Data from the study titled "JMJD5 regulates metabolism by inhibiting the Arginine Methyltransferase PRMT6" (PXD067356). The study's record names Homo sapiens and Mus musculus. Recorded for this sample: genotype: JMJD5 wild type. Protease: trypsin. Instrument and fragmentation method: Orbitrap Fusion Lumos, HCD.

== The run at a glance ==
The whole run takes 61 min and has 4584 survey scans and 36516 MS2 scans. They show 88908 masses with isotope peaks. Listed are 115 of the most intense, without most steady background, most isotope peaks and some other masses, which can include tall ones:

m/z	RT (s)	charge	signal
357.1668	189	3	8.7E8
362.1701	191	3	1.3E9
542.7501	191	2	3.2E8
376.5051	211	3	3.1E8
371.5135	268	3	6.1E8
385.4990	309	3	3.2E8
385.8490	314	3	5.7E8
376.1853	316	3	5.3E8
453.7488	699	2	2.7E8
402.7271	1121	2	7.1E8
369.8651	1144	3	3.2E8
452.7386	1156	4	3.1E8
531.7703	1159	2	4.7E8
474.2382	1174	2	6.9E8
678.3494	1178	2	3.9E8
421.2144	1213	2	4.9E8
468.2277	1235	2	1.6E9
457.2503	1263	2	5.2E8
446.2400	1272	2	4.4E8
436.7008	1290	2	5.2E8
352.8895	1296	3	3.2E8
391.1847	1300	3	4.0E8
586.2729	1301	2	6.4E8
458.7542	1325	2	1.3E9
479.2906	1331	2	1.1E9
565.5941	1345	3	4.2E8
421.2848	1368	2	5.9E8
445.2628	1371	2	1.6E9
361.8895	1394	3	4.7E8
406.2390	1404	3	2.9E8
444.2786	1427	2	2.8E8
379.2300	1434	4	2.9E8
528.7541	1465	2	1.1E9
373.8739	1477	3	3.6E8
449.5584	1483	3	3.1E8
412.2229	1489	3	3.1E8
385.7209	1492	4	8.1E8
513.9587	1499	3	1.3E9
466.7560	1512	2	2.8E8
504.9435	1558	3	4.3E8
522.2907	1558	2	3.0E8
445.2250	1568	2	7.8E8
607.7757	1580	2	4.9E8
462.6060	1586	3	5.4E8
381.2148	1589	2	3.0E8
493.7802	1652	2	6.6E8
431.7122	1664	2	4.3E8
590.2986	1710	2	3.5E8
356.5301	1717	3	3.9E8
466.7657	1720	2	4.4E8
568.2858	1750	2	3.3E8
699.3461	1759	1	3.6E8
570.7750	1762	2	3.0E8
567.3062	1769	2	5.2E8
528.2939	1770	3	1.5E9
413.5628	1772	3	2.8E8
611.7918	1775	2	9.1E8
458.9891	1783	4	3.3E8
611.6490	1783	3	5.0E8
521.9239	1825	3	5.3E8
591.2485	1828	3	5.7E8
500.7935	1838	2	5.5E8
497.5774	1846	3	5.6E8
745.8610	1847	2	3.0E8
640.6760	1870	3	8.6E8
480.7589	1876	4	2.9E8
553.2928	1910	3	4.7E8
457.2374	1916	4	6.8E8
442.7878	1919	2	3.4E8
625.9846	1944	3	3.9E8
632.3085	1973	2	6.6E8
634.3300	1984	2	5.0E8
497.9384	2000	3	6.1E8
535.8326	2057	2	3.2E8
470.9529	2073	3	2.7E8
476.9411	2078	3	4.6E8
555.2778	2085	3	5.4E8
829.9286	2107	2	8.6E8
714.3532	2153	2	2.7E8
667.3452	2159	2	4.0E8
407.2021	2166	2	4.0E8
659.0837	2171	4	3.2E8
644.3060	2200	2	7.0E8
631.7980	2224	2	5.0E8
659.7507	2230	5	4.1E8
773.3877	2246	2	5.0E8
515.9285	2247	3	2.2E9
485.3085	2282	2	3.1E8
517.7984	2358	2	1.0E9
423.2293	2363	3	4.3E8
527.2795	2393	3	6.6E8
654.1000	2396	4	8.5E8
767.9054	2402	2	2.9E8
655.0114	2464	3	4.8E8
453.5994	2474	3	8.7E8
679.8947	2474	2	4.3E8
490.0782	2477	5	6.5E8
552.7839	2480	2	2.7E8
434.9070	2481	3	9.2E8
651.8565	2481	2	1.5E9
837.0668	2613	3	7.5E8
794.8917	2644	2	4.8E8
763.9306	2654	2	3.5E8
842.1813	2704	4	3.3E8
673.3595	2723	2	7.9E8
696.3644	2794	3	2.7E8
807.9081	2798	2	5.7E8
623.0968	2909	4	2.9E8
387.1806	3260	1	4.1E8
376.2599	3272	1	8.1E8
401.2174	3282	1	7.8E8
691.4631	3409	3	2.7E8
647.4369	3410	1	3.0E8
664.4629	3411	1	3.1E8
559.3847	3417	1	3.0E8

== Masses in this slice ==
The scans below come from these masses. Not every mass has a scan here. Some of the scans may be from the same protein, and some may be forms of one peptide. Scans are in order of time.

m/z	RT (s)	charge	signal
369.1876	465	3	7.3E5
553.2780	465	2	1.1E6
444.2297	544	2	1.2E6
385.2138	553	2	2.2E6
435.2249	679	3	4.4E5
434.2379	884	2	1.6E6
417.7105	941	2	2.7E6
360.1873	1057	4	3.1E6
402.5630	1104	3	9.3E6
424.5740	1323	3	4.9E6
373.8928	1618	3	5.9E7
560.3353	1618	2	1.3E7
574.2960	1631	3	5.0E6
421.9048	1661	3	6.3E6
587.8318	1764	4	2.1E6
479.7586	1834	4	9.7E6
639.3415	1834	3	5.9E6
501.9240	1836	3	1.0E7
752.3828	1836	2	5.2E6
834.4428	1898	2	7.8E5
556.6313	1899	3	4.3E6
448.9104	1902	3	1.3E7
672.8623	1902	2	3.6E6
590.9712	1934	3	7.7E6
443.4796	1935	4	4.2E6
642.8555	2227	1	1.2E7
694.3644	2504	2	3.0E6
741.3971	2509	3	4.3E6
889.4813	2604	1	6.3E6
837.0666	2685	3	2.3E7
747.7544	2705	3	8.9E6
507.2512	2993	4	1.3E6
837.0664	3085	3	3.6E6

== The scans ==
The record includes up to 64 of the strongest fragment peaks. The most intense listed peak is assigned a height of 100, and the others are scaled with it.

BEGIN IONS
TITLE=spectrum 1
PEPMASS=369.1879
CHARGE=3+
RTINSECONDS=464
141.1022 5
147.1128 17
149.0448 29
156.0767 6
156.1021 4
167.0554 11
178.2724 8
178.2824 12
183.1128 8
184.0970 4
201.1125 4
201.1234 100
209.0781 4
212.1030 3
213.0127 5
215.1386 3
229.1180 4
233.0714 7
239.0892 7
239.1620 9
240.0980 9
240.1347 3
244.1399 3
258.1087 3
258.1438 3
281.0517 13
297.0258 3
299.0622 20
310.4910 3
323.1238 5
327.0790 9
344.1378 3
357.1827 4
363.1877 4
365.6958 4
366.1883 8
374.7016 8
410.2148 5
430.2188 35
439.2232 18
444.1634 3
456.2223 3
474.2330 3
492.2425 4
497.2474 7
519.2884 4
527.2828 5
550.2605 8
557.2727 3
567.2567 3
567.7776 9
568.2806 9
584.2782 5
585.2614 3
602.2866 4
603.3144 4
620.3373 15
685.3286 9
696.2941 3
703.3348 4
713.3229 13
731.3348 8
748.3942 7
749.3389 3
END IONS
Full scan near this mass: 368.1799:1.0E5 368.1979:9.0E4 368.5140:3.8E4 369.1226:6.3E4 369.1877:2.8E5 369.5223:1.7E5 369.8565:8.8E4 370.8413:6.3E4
Sequences that fit:
  DLEQTRSEK, 0.99
From: Unconventional myosin-Va (MYO5A, Q9Y4I1)
Labelled peaks:
y1	147.1128
a2	201.1234
b2	229.1180
EQ-18 internal	240.0980
RS internal	244.1399
EQ internal	258.1087
y2-18	258.1438
y3	363.1877
y6-18(2+)	365.6958
y6-17(2+)	366.1883
y6(2+)	374.7016
y7-18(2+)	430.2188
y7(2+)	439.2232
TRSE internal	474.2330
y4	519.2884
y5-17	603.3144
y5	620.3373
y6	748.3942

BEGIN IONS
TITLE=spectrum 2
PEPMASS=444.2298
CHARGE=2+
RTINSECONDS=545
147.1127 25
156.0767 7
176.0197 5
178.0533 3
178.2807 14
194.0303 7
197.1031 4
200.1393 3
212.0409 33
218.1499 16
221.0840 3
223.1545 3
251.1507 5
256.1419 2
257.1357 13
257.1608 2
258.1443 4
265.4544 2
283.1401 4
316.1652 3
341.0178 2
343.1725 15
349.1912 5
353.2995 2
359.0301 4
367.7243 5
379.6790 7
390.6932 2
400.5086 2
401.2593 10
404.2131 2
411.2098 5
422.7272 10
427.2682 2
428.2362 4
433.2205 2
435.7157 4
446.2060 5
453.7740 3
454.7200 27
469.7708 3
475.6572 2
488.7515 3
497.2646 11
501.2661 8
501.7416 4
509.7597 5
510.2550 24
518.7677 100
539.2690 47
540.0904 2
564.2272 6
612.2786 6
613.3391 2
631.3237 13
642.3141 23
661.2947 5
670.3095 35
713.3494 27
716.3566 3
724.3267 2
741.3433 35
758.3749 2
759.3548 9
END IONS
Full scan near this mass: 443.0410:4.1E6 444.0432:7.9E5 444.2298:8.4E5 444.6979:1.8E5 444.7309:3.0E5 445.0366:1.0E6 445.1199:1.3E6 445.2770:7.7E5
Sequences that fit:
  [+43.0058]-GRPGQMAK, 0.85
  none of these, 0.15
From: Unconventional myosin-Va (MYO5A, Q9Y4I1)
Labelled peaks:
y1	147.1127
b4-18(2+)	197.1031
y2-18	200.1393
y2	218.1499
b2	257.1357
PGQ internal	283.1401
y6(2+)	316.1652
y3	349.1912
b4	411.2098
precursor-17(2+)	435.7157
b5	539.2690
y6	631.3237
a6	642.3141
b6	670.3095
a7	713.3494
b7-17	724.3267
b7	741.3433

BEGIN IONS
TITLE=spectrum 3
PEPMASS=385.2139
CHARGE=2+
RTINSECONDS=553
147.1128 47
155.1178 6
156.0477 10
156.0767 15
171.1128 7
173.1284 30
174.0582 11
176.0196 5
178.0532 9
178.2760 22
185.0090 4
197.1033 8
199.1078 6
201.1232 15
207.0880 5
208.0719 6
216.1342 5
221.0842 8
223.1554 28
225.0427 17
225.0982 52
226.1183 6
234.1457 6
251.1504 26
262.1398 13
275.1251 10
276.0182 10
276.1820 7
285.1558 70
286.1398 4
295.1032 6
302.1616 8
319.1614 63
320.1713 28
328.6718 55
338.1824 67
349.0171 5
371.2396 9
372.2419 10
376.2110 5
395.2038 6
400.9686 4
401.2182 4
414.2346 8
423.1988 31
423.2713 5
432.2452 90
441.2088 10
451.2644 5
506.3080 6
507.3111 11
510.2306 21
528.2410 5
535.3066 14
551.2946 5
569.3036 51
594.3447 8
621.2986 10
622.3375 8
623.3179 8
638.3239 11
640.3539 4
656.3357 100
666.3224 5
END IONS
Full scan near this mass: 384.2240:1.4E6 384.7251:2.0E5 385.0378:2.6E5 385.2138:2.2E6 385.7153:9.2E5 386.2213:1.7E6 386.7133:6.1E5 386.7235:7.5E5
Sequences that fit:
  LSHIGDK, 0.50
  LSHLGDK, 0.50
The sequence fits with Ile and with Leu.
From: Rapamycin-insensitive companion of mTOR (RICTOR, Q6R327) (or a close relative)
Labelled peaks under the best match:
y1	147.1128
IG internal	171.1128
a2	173.1284
SH-28 internal	197.1033
b2	201.1232
SH-18 internal	207.0880
HI-28 internal	223.1554
SH internal	225.0982
HI internal	251.1504
y2	262.1398
y5(2+)	285.1558
IGD internal	286.1398
y3	319.1614
b3-18	320.1713
y6(2+)	328.6718
b3	338.1824
precursor-18(2+)	376.2110
SHIG internal	395.2038
y4-18	414.2346
HIGD internal	423.1988
a4	423.2713
y4	432.2452
b4	451.2644
y5-18	551.2946
y5	569.3036
b6	623.3179
y6-18	638.3239
y6	656.3357

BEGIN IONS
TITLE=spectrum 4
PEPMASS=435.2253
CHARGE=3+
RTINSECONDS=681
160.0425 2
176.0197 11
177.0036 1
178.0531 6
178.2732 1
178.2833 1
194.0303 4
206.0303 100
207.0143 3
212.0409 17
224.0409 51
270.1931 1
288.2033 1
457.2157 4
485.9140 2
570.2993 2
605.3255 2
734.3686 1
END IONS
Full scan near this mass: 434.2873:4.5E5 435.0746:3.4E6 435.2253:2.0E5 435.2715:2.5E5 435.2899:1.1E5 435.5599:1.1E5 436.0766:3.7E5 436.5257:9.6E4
Sequences that fit:
  [+43.0058]-RQELESENKK, 0.35
  none of these, 0.65
From: Unconventional myosin-Va (MYO5A, Q9Y4I1) (or a close relative), if the peptide is right
Labelled peaks:
b3	457.2157
b4	570.2993
y5	605.3255
y6	734.3686

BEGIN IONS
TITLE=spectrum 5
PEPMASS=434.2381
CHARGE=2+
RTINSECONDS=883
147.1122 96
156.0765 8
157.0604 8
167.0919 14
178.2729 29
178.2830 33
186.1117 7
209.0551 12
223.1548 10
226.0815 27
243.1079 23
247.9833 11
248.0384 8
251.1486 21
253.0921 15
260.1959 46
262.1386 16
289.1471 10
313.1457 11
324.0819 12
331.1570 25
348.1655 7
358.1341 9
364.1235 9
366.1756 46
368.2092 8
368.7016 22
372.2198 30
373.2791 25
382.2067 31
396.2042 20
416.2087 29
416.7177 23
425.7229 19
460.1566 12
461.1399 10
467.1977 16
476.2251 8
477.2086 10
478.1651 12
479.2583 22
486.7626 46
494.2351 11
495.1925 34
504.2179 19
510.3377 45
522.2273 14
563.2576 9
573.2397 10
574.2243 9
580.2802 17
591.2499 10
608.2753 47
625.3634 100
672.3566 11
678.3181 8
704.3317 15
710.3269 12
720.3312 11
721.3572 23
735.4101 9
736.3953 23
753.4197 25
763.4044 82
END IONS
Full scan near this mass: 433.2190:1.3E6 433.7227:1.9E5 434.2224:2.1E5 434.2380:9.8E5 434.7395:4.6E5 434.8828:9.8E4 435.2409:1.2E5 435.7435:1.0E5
Sequences that fit:
  NQDHLLK, 0.50
  NQDHLIK, 0.50
The sequence fits with Ile and with Leu.
From: Rapamycin-insensitive companion of mTOR (RICTOR, Q6R327)
Labelled peaks under the best match:
y1	147.1122
HL-28 internal	223.1548
b2-17	226.0815
b2	243.1079
HL internal	251.1486
DH internal	253.0921
y2	260.1959
b3	358.1341
DHL internal	366.1756
y6-18(2+)	368.2092
y6-17(2+)	368.7016
y3	373.2791
precursor-17(2+)	425.7229
a4	467.1977
b4-17	478.1651
DHLL internal	479.2583
QDHL internal	494.2351
b4	495.1925
y4	510.3377
a5	580.2802
b5-17	591.2499
b5	608.2753
y5	625.3634
b6-17	704.3317
b6	721.3572
y6-18	735.4101
y6-17	736.3953
y6	753.4197

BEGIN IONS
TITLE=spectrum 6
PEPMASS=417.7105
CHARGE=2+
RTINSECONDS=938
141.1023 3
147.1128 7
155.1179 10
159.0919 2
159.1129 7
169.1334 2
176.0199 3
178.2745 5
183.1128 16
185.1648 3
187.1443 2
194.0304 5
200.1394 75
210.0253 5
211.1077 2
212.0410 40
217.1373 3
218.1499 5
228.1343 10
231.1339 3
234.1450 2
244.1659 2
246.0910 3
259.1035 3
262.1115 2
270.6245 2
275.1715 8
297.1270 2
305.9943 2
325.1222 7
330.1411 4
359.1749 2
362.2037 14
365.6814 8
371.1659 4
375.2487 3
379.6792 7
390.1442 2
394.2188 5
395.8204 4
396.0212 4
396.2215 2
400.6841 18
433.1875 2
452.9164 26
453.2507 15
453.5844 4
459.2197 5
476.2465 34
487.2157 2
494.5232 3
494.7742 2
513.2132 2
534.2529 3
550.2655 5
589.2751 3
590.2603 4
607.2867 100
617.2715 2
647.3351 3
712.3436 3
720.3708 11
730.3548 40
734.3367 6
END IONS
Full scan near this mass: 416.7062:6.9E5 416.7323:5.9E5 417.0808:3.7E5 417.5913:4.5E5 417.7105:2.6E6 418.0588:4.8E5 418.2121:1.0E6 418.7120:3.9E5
Sequences that fit:
  NLMNSGAK, 0.99
From: Unconventional myosin-Va (MYO5A, Q9Y4I1)
Labelled peaks:
y1	147.1128
a2	200.1394
b2-17	211.1077
y2	218.1499
b2	228.1343
MN internal	246.0910
NSG internal	259.1035
y3	275.1715
NSGA internal	330.1411
b3	359.1749
y4	362.2037
MNSG internal	390.1442
y5-17	459.2197
y5	476.2465
y6-18	589.2751
y6-17	590.2603
y6	607.2867
b6	617.2715
y7	720.3708

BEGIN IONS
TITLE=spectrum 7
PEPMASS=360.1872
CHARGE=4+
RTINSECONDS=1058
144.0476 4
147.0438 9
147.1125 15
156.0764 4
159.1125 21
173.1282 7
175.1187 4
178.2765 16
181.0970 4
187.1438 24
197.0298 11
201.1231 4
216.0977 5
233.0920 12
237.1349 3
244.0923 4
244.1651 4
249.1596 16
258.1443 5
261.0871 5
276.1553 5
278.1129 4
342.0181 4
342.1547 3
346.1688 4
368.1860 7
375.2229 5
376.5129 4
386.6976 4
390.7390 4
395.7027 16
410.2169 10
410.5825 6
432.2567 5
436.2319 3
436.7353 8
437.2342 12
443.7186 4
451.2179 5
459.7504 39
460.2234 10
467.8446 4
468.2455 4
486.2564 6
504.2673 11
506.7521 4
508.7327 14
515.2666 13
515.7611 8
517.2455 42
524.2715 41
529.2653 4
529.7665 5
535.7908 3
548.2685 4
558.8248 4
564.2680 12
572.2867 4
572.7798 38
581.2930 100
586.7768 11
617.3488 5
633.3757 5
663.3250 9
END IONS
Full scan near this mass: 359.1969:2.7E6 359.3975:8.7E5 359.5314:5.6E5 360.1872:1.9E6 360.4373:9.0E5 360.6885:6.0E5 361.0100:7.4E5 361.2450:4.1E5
Sequences that fit:
  LYNEVRAC[+57.0215]REK, 0.99
From: Protein arginine N-methyltransferase 5 (PRMT5, O14744)
Labelled peaks:
y1	147.1125
NE-28 internal	216.0977
NE internal	244.0923
a2	249.1596
y2-18	258.1443
y2	276.1553
YN internal	278.1129
y6(2+)	410.2169
y3	432.2567
y7(2+)	459.7504
y8-18(2+)	515.2666
y8-17(2+)	515.7611
y8(2+)	524.2715
y9-18(2+)	572.2867
y9(2+)	581.2930
y5	663.3250

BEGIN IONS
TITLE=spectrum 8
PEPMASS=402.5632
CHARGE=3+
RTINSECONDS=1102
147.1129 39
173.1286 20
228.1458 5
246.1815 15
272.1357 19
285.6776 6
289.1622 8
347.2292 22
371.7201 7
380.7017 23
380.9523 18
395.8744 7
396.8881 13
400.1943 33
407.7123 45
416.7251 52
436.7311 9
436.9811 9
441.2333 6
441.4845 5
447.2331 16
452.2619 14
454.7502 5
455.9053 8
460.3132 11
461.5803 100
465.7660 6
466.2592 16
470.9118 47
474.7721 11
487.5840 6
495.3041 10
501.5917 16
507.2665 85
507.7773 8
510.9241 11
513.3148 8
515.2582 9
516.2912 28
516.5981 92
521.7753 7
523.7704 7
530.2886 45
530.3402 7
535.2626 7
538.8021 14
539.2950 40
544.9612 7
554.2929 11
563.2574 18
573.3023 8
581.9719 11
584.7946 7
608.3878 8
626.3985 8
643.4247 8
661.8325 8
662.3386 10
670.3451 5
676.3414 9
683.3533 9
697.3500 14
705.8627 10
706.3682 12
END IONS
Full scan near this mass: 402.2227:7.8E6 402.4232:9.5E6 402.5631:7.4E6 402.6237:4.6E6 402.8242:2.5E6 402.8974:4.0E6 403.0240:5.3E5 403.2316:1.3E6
Sequences that fit:
  RDQYLRVQK, 0.99
From: Rapamycin-insensitive companion of mTOR (RICTOR, Q6R327)
Labelled peaks:
y1	147.1129
b2	272.1357
precursor-17(3+)	396.8881
b3	400.1943
b6(2+)	416.7251
b7(2+)	466.2592
y4-17	513.3148
b8-17(2+)	521.7753
b8(2+)	530.2886
y4	530.3402
a4	535.2626
b4	563.2574
y5-17	626.3985
y5	643.4247
b5	676.3414

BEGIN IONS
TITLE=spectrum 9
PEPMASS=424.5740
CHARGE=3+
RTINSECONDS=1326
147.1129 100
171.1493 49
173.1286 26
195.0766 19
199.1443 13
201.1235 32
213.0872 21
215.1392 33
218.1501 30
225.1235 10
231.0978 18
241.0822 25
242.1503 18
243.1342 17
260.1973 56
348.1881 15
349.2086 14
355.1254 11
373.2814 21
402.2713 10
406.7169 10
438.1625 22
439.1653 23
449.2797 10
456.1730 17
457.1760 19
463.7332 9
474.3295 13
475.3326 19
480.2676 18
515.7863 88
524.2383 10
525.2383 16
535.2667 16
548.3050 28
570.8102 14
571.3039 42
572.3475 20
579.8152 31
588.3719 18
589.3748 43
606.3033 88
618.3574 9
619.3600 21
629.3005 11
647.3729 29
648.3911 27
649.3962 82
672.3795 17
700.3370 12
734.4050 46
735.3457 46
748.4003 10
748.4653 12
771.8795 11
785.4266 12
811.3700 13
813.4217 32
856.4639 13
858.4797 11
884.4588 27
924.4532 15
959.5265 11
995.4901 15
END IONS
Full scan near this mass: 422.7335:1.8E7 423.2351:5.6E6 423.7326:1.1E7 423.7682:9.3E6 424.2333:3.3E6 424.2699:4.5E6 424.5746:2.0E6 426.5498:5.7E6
Sequences that fit:
  LQATNARDALAK, 0.99
From: Unconventional myosin-Va (MYO5A, Q9Y4I1)
Labelled peaks:
y1	147.1129
y2-17	201.1235
y2	218.1501
b2-17	225.1235
b2	242.1503
y4	402.2713
y9(2+)	480.2676
y10(2+)	515.7863
y11-18(2+)	570.8102
y11-17(2+)	571.3039
y11(2+)	579.8152
y8	858.4797
b9-17	924.4532
y9	959.5265

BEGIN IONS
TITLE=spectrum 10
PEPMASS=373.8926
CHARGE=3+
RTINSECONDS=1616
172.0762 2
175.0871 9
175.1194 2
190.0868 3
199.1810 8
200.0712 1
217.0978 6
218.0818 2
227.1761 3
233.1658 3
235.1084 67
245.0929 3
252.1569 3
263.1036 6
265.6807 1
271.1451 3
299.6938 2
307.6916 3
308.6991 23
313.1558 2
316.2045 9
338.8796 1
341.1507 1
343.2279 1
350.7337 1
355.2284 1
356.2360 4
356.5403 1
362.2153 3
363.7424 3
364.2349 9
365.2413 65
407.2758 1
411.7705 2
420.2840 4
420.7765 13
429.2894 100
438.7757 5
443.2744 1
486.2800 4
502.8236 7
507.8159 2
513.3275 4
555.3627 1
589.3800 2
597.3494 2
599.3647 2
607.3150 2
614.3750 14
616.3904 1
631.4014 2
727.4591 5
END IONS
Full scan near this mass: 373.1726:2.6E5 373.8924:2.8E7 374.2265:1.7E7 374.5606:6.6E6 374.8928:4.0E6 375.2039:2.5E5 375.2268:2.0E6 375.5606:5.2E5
Sequences that fit:
  DFLLTARRK, 0.99
From: Large ribosomal subunit protein eL38 (RPL38, P63173)
Labelled peaks:
LL-28 internal	199.1810
LL internal	227.1761
a2	235.1084
b2-18	245.0929
b2	263.1036
y4(2+)	265.6807
y5-17(2+)	307.6916
y5(2+)	316.2045
y6-18(2+)	363.7424
y6-17(2+)	364.2349
y7-18(2+)	420.2840
y7-17(2+)	420.7765
y7(2+)	429.2894
y8(2+)	502.8236
y4-17	513.3275
y5-17	614.3750
y5	631.4014
y6-17	727.4591

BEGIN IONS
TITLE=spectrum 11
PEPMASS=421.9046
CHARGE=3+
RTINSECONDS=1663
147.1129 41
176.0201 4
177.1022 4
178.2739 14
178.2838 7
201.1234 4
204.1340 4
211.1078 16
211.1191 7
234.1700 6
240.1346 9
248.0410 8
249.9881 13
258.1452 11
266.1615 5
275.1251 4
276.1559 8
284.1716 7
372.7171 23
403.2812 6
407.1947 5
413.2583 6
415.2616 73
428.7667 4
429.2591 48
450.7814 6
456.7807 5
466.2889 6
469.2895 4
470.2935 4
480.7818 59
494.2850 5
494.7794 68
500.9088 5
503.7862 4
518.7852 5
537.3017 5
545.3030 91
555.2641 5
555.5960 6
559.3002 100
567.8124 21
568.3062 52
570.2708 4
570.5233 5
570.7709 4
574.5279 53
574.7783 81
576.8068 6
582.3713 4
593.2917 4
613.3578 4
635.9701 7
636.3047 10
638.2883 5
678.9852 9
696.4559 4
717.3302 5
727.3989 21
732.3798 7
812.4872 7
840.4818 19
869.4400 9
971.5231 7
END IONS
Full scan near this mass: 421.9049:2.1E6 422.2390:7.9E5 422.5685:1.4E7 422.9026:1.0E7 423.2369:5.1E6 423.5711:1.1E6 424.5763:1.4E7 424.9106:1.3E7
Sequences that fit:
  ARVRFNLMEK, 0.99
From: Splicing factor 3B subunit 5 (SF3B5, Q9BWJ5)
Labelled peaks:
y1	147.1129
b2-17	211.1191
y2-18	258.1452
y2	276.1559
b6(2+)	372.7171
y3	407.1947
b7(2+)	429.2591
b4-17	466.2889
b8(2+)	494.7794
y8(2+)	518.7852
b9(2+)	559.3002
b5-17	613.3578
b6-17	727.3989
b7-17	840.4818
b8-17	971.5231

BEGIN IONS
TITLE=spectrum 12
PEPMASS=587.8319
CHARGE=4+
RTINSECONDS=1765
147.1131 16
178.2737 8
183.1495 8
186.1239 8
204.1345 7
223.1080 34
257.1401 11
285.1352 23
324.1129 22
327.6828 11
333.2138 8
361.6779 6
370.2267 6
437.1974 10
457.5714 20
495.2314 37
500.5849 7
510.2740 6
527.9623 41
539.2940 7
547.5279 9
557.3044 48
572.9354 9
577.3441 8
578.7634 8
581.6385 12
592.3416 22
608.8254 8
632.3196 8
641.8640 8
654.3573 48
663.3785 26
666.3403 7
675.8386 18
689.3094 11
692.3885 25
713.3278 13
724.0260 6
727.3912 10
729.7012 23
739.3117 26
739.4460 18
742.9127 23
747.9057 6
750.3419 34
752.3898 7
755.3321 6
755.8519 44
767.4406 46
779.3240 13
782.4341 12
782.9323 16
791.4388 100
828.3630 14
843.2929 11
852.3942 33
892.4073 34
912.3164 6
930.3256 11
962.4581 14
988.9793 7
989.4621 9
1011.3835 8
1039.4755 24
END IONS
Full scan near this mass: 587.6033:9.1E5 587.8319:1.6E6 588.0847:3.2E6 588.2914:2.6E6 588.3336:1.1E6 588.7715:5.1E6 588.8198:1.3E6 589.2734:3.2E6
Sequences that fit:
  ARLTDPIPTTETSIAPRQRPK, 0.90
From: AP2-associated protein kinase 1 (AAK1, Q2M2I8)
Labelled peaks:
y1	147.1131
b6(2+)	327.6828
y14(3+)	527.9623
b5-18	539.2940
b5	557.3044
y10(2+)	577.3441
y11(2+)	641.8640
b6	654.3573
y12(2+)	692.3885
a7	739.4460
y13(2+)	742.9127
b7	767.4406
y14-18(2+)	782.4341
y14-17(2+)	782.9323
y14(2+)	791.4388

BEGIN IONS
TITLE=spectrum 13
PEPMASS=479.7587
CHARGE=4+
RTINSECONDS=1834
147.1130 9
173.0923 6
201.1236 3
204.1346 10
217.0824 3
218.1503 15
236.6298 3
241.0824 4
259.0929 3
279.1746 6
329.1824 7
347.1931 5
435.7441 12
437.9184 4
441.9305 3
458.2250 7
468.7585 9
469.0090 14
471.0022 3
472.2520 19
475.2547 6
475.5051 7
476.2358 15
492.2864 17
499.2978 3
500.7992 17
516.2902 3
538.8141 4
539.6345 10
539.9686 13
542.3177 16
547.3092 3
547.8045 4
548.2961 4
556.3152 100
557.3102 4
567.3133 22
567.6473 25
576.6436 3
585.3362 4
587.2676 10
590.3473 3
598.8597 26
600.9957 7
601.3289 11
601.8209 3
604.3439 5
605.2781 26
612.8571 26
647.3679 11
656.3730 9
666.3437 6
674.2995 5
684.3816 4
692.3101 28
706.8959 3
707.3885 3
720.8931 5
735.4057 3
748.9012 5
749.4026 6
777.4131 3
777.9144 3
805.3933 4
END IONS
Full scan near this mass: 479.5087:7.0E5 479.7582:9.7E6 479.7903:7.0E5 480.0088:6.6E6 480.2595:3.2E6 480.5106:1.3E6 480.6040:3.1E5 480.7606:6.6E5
Sequences that fit:
  LRSDLERLQLSEEEAK, 0.99
From: Unconventional myosin-Va (MYO5A, Q9Y4I1)
Labelled peaks:
y1	147.1130
y2-17	201.1236
SE internal	217.0824
y2	218.1503
b4(2+)	236.6298
EE-18 internal	241.0824
EE internal	259.0929
y3-18	329.1824
y3	347.1931
b7(2+)	435.7441
b11(3+)	437.9184
y4-18	458.2250
b4	472.2520
precursor-18(4+)	475.2547
precursor-17(4+)	475.5051
y4	476.2358
b8(2+)	492.2864
b9-18(2+)	547.3092
b9-17(2+)	547.8045
b9(2+)	556.3152
b5	585.3362
y5-18	587.2676
y10(2+)	601.8209
b10-17(2+)	604.3439
y5	605.2781
b10(2+)	612.8571
b11-18(2+)	647.3679
b11(2+)	656.3730
y11(2+)	666.3437
y6-18	674.2995
y6	692.3101
b12(2+)	720.8931
y7	805.3933

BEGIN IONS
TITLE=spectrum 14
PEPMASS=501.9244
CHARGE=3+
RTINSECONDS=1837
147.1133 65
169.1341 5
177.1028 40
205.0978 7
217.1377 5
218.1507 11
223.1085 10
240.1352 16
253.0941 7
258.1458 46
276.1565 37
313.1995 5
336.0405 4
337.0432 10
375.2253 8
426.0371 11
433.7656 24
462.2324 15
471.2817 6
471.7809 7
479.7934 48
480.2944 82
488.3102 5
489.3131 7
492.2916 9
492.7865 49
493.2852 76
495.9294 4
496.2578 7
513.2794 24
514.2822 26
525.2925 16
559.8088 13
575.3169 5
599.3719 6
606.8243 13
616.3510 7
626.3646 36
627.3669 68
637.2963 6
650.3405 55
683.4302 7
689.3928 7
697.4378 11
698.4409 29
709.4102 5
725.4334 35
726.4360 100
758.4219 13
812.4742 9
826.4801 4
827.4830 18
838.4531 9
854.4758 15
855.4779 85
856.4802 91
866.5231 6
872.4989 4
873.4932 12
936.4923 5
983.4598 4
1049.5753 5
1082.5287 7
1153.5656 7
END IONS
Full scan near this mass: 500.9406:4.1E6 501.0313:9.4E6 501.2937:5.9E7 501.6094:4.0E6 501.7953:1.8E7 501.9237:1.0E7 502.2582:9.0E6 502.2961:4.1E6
Sequences that fit:
  GFSYLNERGYVAK, 0.99
From: Rapamycin-insensitive companion of mTOR (RICTOR, Q6R327)
Labelled peaks:
y1	147.1133
a2	177.1028
b2	205.0978
y2	218.1507
y9(2+)	525.2925
y10(2+)	606.8243
y11(2+)	650.3405
y8	936.4923
y9	1049.5753

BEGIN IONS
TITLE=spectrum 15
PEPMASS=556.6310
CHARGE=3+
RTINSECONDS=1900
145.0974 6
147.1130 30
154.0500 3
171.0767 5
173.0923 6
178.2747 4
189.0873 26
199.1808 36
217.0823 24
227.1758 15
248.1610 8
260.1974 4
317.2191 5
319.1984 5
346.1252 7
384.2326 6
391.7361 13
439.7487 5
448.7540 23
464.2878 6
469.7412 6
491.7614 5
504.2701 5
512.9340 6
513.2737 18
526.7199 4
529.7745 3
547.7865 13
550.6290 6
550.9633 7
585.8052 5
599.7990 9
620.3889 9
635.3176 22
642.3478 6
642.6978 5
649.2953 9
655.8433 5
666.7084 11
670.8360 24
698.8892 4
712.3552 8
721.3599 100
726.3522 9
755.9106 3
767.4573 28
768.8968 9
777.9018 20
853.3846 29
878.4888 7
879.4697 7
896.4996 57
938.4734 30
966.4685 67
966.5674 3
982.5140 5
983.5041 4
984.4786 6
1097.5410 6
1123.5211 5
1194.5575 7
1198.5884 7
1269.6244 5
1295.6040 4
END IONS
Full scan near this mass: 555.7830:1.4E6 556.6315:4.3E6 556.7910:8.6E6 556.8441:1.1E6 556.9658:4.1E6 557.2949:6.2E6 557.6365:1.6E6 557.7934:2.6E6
Sequences that fit:
  ILTAATDAC[+57.0215]RLYATK, 0.99
From: Rapamycin-insensitive companion of mTOR (RICTOR, Q6R327)
Labelled peaks:
y1	147.1130
a2	199.1808
b2	227.1758
y2	248.1610
y3	319.1984
y8(2+)	491.7614
precursor-18(3+)	550.6290
precursor-18(3+) 13C	550.9633
y10(2+)	599.7990
y11(2+)	635.3176
y12(2+)	670.8360
y13-18(2+)	712.3552
y13(2+)	721.3599
y14-18(2+)	768.8968
y14(2+)	777.9018
y8	982.5140
y9	1097.5410
y10	1198.5884
y11	1269.6244
Another precursor seems to contribute: SEEFRFGIK [z=2] - b2 217.0823, y2 260.1974, y3 317.2191, b3 346.1252, y4 464.2878, y5 620.3889, b5 649.2953, y6 767.4573, b7 853.3846, y7 896.4996, b8 966.4685

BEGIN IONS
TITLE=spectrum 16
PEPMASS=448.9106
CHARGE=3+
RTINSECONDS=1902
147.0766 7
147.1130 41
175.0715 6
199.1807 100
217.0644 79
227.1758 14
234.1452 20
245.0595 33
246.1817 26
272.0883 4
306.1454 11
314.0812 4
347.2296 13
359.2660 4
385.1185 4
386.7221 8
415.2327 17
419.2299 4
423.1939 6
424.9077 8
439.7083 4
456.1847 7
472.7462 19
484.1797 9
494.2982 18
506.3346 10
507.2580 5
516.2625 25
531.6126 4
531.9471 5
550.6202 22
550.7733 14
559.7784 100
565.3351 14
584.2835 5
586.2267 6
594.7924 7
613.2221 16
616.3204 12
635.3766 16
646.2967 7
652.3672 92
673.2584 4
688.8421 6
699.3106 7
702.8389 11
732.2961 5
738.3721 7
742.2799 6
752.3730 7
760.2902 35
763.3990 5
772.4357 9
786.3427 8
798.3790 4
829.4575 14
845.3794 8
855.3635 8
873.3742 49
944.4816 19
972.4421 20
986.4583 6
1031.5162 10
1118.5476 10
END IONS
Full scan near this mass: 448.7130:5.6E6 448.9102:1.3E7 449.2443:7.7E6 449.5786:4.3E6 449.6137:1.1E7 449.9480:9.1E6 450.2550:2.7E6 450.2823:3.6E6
Sequences that fit:
  LISSDGHEFIVK, 0.99
From: Elongin-C (ELOC, Q15369)
Labelled peaks:
SS-28 internal	147.0766
y1	147.1130
SS internal	175.0715
a2	199.1807
b2	227.1758
y2	246.1817
y3	359.2660
y6(2+)	386.7221
y7(2+)	415.2327
y8(2+)	472.7462
y4	506.3346
y9-18(2+)	507.2580
b5	516.2625
y10-18(2+)	550.7733
y10(2+)	559.7784
y11(2+)	616.3204
y5	635.3766
y6	772.4357
y7	829.4575
y8	944.4816
b9	986.4583
y9	1031.5162
y10	1118.5476

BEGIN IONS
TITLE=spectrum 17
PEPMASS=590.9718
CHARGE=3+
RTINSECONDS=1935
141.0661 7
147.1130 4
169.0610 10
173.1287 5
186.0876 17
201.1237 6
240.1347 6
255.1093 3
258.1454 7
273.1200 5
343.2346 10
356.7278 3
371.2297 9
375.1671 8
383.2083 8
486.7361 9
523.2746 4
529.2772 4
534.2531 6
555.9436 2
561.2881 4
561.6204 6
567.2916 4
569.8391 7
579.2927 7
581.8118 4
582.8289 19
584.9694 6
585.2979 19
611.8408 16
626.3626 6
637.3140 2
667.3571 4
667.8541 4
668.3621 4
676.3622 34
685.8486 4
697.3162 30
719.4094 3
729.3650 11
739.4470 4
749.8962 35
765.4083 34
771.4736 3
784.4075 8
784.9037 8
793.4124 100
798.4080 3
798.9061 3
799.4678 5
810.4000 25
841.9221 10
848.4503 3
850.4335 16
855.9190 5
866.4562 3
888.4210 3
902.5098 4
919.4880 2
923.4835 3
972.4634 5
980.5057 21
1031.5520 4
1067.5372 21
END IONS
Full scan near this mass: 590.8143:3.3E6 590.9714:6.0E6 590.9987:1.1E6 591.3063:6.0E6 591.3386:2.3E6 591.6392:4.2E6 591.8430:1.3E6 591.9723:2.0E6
Sequences that fit:
  ANSFESRLTPSRFMK, 0.99
From: Rapamycin-insensitive companion of mTOR (RICTOR, Q6R327)
Labelled peaks:
y1	147.1130
b2-17	169.0610
b2	186.0876
b3-18	255.1093
b3	273.1200
y6(2+)	383.2083
y13(3+)	529.2772
y14(3+)	567.2916
precursor-18(3+)	584.9694
precursor-17(3+)	585.2979
y10(2+)	611.8408
y11-18(2+)	667.3571
y11-17(2+)	667.8541
y5	668.3621
y11(2+)	676.3622
y12(2+)	749.8962
y6	765.4083
y13-18(2+)	784.4075
y13-17(2+)	784.9037
y13(2+)	793.4124
y14-17(2+)	841.9221
y7-18	848.4503
y14(2+)	850.4335
y7	866.4562
b8-17	888.4210
Another precursor seems to contribute: ISGLIYEETR [z=2] - b2 201.1237, b3 258.1454, b4 371.2297, y4 534.2531, y5 697.3162, y6 810.4000, y7 923.4835, y8 980.5057, y9 1067.5372

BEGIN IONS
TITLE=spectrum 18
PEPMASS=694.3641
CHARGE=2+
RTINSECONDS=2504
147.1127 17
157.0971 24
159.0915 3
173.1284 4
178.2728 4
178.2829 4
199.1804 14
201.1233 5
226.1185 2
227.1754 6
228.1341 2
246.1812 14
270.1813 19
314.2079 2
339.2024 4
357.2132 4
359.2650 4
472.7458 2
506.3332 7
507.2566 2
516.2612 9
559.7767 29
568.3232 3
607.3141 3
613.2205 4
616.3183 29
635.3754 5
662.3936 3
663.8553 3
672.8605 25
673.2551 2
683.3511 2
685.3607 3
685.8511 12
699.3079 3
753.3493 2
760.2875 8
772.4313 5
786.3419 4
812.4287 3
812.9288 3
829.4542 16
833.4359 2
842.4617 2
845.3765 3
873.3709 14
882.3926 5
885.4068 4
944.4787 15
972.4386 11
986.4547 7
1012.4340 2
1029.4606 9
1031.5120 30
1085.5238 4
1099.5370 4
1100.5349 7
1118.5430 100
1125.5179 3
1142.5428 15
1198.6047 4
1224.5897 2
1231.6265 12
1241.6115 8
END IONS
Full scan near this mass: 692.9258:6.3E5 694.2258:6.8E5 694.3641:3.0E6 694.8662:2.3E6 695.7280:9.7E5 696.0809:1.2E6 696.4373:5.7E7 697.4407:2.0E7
Against scan 16, this peptide measures about 43.00 Da heavier. Shared peaks include scan 16's y6, y7, y8, y8(2+), y9, y10, y10(2+) and y11(2+). Moved by the same mass: that scan's b2 to 270.1813, b9 to 1029.4606.
Sequences that fit:
  [+43.0058]-LISSDGHEFIVK, 0.65
  none of these, 0.35
From: Elongin-C (ELOC, Q15369), if the peptide is right
Labelled peaks:
y1	147.1127
b1	157.0971
IS-28 internal	173.1284
IS internal	201.1233
y2	246.1812
b2	270.1813
b3-18	339.2024
b3	357.2132
y3	359.2650
y8(2+)	472.7458
y4	506.3332
y9-18(2+)	507.2566
y9(2+)	516.2612
y10(2+)	559.7767
y11-18(2+)	607.3141
y11(2+)	616.3183
y5	635.3754
precursor-18(2+)	685.3607
precursor-17(2+)	685.8511
b7	753.3493
y6	772.4313
y7-17	812.4287
y7	829.4542
b8	882.3926
y8	944.4787
b9	1029.4606
y9	1031.5120
y10-18	1100.5349
y10	1118.5430
b10	1142.5428
y11	1231.6265
b11	1241.6115

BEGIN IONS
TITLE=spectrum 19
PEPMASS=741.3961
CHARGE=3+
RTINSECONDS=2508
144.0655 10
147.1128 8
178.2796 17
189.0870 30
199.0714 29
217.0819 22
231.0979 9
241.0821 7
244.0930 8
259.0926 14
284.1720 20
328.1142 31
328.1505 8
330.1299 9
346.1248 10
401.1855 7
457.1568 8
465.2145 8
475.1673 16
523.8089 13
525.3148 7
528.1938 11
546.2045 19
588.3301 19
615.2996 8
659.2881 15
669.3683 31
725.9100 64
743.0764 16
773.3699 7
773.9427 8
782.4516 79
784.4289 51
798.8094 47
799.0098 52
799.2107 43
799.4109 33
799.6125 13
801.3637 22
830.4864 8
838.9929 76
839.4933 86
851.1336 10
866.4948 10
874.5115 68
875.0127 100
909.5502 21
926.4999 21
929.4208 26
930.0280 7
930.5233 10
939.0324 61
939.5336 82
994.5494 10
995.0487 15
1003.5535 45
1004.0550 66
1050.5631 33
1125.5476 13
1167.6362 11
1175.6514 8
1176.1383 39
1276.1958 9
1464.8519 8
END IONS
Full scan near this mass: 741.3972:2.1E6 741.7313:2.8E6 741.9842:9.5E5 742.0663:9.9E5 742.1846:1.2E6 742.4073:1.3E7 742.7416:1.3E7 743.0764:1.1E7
Sequences that fit:
  DTEEALLINLRDSQVLQHK, 0.99
From: Rapamycin-insensitive companion of mTOR (RICTOR, Q6R327)
Labelled peaks:
y1	147.1128
a2	189.0870
b2-18	199.0714
b2	217.0819
TE internal	231.0979
EE-18 internal	241.0821
EE internal	259.0926
y2	284.1720
b3-18	328.1142
EEA internal	330.1299
b3	346.1248
b4-18	457.1568
b4	475.1673
y4	525.3148
b5-18	528.1938
b5	546.2045
b6	659.2881
y11(2+)	669.3683
y12(2+)	725.9100
y13-17(2+)	773.9427
y13(2+)	782.4516
y14-17(2+)	830.4864
y14(2+)	838.9929
y14(2+) 13C	839.4933
y15(2+)	874.5115
y15(2+) 13C	875.0127
y16-18(2+)	930.0280
y16-17(2+)	930.5233
y16(2+)	939.0324
y16(2+) 13C	939.5336
y17-18(2+)	994.5494
y17-17(2+)	995.0487
y17(2+)	1003.5535
y17(2+) 13C	1004.0550

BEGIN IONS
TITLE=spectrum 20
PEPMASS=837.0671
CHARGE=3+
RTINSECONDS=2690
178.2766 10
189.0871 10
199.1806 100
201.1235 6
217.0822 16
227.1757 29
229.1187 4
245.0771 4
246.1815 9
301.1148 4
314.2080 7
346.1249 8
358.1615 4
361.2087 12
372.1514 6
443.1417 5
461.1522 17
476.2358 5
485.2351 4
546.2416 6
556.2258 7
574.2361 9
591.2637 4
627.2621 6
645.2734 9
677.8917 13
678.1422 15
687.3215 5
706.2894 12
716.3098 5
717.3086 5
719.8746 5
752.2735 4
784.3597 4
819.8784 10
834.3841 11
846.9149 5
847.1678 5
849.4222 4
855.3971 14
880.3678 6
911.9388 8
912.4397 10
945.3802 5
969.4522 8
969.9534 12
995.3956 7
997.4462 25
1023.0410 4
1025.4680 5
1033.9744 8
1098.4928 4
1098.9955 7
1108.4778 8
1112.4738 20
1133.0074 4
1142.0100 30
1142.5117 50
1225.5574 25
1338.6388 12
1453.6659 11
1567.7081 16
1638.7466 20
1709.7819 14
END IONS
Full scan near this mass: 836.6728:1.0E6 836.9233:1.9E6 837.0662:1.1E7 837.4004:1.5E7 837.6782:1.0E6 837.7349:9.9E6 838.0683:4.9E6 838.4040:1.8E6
Sequences that fit:
  LLSM[+15.9949]PGAQGAAAAGSEPPPATTSPEGQ, 0.20
  LLSMP[+15.9949]GAQGAAAAGSEPPPATTSPEGQ, 0.15
  none of these, 0.65
The peaks do not settle the modification site.
From: Histone-lysine N-methyltransferase EHMT2 (EHMT2, Q96KQ7), if the peptide is right
Labelled peaks under the best match:
a2	199.1806
b2	227.1757
b3	314.2080
y17	1567.7081
y18	1638.7466

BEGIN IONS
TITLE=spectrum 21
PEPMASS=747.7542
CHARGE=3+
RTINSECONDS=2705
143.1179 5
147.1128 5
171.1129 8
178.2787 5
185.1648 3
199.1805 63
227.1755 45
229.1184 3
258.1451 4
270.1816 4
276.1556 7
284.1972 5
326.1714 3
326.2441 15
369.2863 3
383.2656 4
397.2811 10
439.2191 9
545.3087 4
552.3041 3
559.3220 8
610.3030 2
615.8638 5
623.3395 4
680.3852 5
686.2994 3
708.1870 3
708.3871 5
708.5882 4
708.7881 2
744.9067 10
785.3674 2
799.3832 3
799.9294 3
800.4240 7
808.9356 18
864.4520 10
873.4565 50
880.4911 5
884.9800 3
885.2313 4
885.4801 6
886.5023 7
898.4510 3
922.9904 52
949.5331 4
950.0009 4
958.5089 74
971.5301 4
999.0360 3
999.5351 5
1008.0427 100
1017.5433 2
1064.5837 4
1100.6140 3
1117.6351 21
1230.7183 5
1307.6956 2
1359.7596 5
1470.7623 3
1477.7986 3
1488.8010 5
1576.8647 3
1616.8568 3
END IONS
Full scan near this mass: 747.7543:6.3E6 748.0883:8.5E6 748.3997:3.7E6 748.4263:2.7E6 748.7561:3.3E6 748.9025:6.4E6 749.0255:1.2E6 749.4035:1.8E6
Sequences that fit:
  LIVAVEQEEIPRLQALYEK, 0.99
From: L-2-hydroxyglutarate dehydrogenase, mitochondrial (L2HGDH, Q9H9P8)
Labelled peaks:
VA-28 internal	143.1179
y1	147.1128
VA internal	171.1129
a2	199.1805
b2	227.1755
VE internal	229.1184
y2-18	258.1451
VAV internal	270.1816
y2	276.1556
IVA internal	284.1972
b3	326.2441
a4	369.2863
IVAV internal	383.2656
b4	397.2811
y3	439.2191
y4	552.3041
y9(2+)	559.3220
y10(2+)	615.8638
y5	623.3395
y11(2+)	680.3852
y12(2+)	744.9067
y13-18(2+)	799.9294
y13-17(2+)	800.4240
y13(2+)	808.9356
y14-18(2+)	864.4520
y14(2+)	873.4565
y15(2+)	922.9904
y16-17(2+)	950.0009
y16(2+)	958.5089
y17-18(2+)	999.0360
y17-17(2+)	999.5351
y17(2+)	1008.0427
y18(2+)	1064.5837
y9-17	1100.6140
y9	1117.6351
y10	1230.7183
y11	1359.7596
y12	1488.8010
y13	1616.8568

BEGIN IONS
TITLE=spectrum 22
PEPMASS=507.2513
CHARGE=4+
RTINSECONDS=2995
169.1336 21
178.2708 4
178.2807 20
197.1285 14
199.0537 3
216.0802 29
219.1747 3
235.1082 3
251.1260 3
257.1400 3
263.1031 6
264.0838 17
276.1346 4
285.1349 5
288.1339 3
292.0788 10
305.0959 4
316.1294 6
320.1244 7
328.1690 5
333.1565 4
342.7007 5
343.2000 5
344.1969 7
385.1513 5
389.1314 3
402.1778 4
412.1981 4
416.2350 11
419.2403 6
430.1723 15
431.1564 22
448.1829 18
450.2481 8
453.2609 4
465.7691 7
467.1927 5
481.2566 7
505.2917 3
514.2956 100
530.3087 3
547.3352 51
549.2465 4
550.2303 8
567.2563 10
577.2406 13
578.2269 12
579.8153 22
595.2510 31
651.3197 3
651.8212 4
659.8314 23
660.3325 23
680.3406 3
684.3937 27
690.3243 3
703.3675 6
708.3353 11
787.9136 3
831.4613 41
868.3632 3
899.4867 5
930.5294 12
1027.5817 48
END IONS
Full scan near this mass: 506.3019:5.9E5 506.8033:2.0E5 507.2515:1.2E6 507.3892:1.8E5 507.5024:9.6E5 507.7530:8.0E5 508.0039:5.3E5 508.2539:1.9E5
Sequences that fit:
  QGFDFLC[+57.0215]MPVFHPRFK, 0.99
From: Protein arginine N-methyltransferase 5 (PRMT5, O14744)
Labelled peaks:
PV-28 internal	169.1336
PV internal	197.1285
FD-28 internal	235.1082
FH-28 internal	257.1400
FD internal	263.1031
C[+57.0215]M-28 internal	264.0838
FH internal	285.1349
C[+57.0215]M internal	292.0788
b3-17	316.1294
GFD internal	320.1244
MPV internal	328.1690
b3	333.1565
y5(2+)	342.7007
y8(3+)	343.2000
PVF internal	344.1969
C[+57.0215]MP internal	389.1314
y6(2+)	416.2350
b4-18	430.1723
b4-17	431.1564
b4	448.1829
y7(2+)	465.7691
GFDF internal	467.1927
PVFH internal	481.2566
y8(2+)	514.2956
y4-17	530.3087
y4	547.3352
a5	567.2563
b5-18	577.2406
b5-17	578.2269
y9(2+)	579.8153
b5	595.2510
y10-17(2+)	651.3197
y10(2+)	659.8314
y10(2+) 13C	660.3325
a6	680.3406
y5	684.3937
b6-18	690.3243
b6	708.3353
y6	831.4613
b7	868.3632
y7	930.5294
y8	1027.5817

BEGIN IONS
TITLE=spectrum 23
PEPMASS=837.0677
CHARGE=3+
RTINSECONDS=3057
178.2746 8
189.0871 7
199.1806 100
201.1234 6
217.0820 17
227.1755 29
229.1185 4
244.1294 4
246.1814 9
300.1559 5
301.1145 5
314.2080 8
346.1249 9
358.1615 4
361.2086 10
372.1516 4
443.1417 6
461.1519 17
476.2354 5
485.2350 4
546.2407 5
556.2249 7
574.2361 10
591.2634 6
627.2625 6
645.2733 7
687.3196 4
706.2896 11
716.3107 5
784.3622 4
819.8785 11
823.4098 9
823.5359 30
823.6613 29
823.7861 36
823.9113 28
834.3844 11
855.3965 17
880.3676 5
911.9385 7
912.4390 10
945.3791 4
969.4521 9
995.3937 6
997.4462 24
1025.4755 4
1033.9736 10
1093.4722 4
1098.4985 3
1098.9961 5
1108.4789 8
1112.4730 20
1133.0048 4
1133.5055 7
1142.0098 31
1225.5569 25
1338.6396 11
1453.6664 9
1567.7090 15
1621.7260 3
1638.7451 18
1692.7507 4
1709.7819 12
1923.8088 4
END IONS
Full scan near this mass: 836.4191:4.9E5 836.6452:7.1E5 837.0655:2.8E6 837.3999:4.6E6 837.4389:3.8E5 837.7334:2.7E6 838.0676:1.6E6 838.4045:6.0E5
Sequences that fit:
  LLSM[+15.9949]PGAQGAAAAGSEPPPATTSPEGQ, 0.15
  LLSMP[+15.9949]GAQGAAAAGSEPPPATTSPEGQ, 0.10
  none of these, 0.75
The peaks do not settle the modification site.
From: Histone-lysine N-methyltransferase EHMT2 (EHMT2, Q96KQ7), if the peptide is right
Labelled peaks under the best match:
a2	199.1806
b2	227.1755
b3	314.2080
y17	1567.7090
y18-17	1621.7260
y18	1638.7451

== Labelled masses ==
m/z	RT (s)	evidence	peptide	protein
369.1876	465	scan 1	DLEQTRSEK	MYO5A
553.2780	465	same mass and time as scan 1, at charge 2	DLEQTRSEK	MYO5A
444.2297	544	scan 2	[+43.0058]-GRPGQMAK	MYO5A
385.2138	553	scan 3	LSHIGDK (I or L uncertain)	RICTOR (or a close relative)
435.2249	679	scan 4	[+43.0058]-RQELESENKK (only a guess)	MYO5A (or a close relative), if the peptide is right
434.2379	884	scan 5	NQDHLLK (I or L uncertain)	RICTOR
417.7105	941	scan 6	NLMNSGAK	MYO5A
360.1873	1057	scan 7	LYNEVRAC[+57.0215]REK	PRMT5
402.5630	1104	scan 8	RDQYLRVQK	RICTOR
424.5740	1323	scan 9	LQATNARDALAK	MYO5A
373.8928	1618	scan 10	DFLLTARRK	RPL38
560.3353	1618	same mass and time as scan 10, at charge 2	DFLLTARRK	RPL38
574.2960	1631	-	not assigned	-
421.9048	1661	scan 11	ARVRFNLMEK	SF3B5
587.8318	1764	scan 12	ARLTDPIPTTETSIAPRQRPK	AAK1
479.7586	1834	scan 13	LRSDLERLQLSEEEAK	MYO5A
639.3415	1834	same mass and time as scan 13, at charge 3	LRSDLERLQLSEEEAK	MYO5A
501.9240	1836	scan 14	GFSYLNERGYVAK	RICTOR
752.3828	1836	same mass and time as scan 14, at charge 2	GFSYLNERGYVAK	RICTOR
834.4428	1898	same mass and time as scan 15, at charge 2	ILTAATDAC[+57.0215]RLYATK	RICTOR
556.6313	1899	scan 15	ILTAATDAC[+57.0215]RLYATK	RICTOR
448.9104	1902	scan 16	LISSDGHEFIVK	ELOC
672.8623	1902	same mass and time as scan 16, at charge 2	LISSDGHEFIVK	ELOC
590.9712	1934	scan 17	ANSFESRLTPSRFMK	RICTOR
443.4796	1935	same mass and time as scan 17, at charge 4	ANSFESRLTPSRFMK	RICTOR
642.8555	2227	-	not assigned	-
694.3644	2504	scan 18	[+43.0058]-LISSDGHEFIVK (uncertain)	ELOC, if the peptide is right
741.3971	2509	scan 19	DTEEALLINLRDSQVLQHK	RICTOR
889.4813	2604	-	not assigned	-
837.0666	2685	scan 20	LLSM[+15.9949]PGAQGAAAAGSEPPPATTSPEGQ (only a guess)	EHMT2, if the peptide is right
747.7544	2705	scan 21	LIVAVEQEEIPRLQALYEK	L2HGDH
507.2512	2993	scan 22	QGFDFLC[+57.0215]MPVFHPRFK	PRMT5
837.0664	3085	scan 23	LLSM[+15.9949]PGAQGAAAAGSEPPPATTSPEGQ (only a guess)	EHMT2, if the peptide is right

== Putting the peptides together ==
- Scans 1, 2, 6, 9 and 13: 5 peptides of Unconventional myosin-Va (MYO5A, Q9Y4I1). These scans cover residues 394-405, 622-629, 964-979, 998-1006 and 1734-1741 of its 1855 residues. Scan 4 may belong here too.
- Scans 3, 5, 8, 14, 15, 17 and 19: 7 peptides of Rapamycin-insensitive companion of mTOR (RICTOR, Q6R327). These scans cover residues 508-516, 523-541, 693-699, 720-734, 794-800, 814-826 and 1368-1382 of its 1708 residues. 1 of the peptides could also come from a close relative.
- Scans 7 and 22: 2 peptides of Protein arginine N-methyltransferase 5 (PRMT5, O14744). These scans cover residues 36-51 and 480-490 of its 637 residues.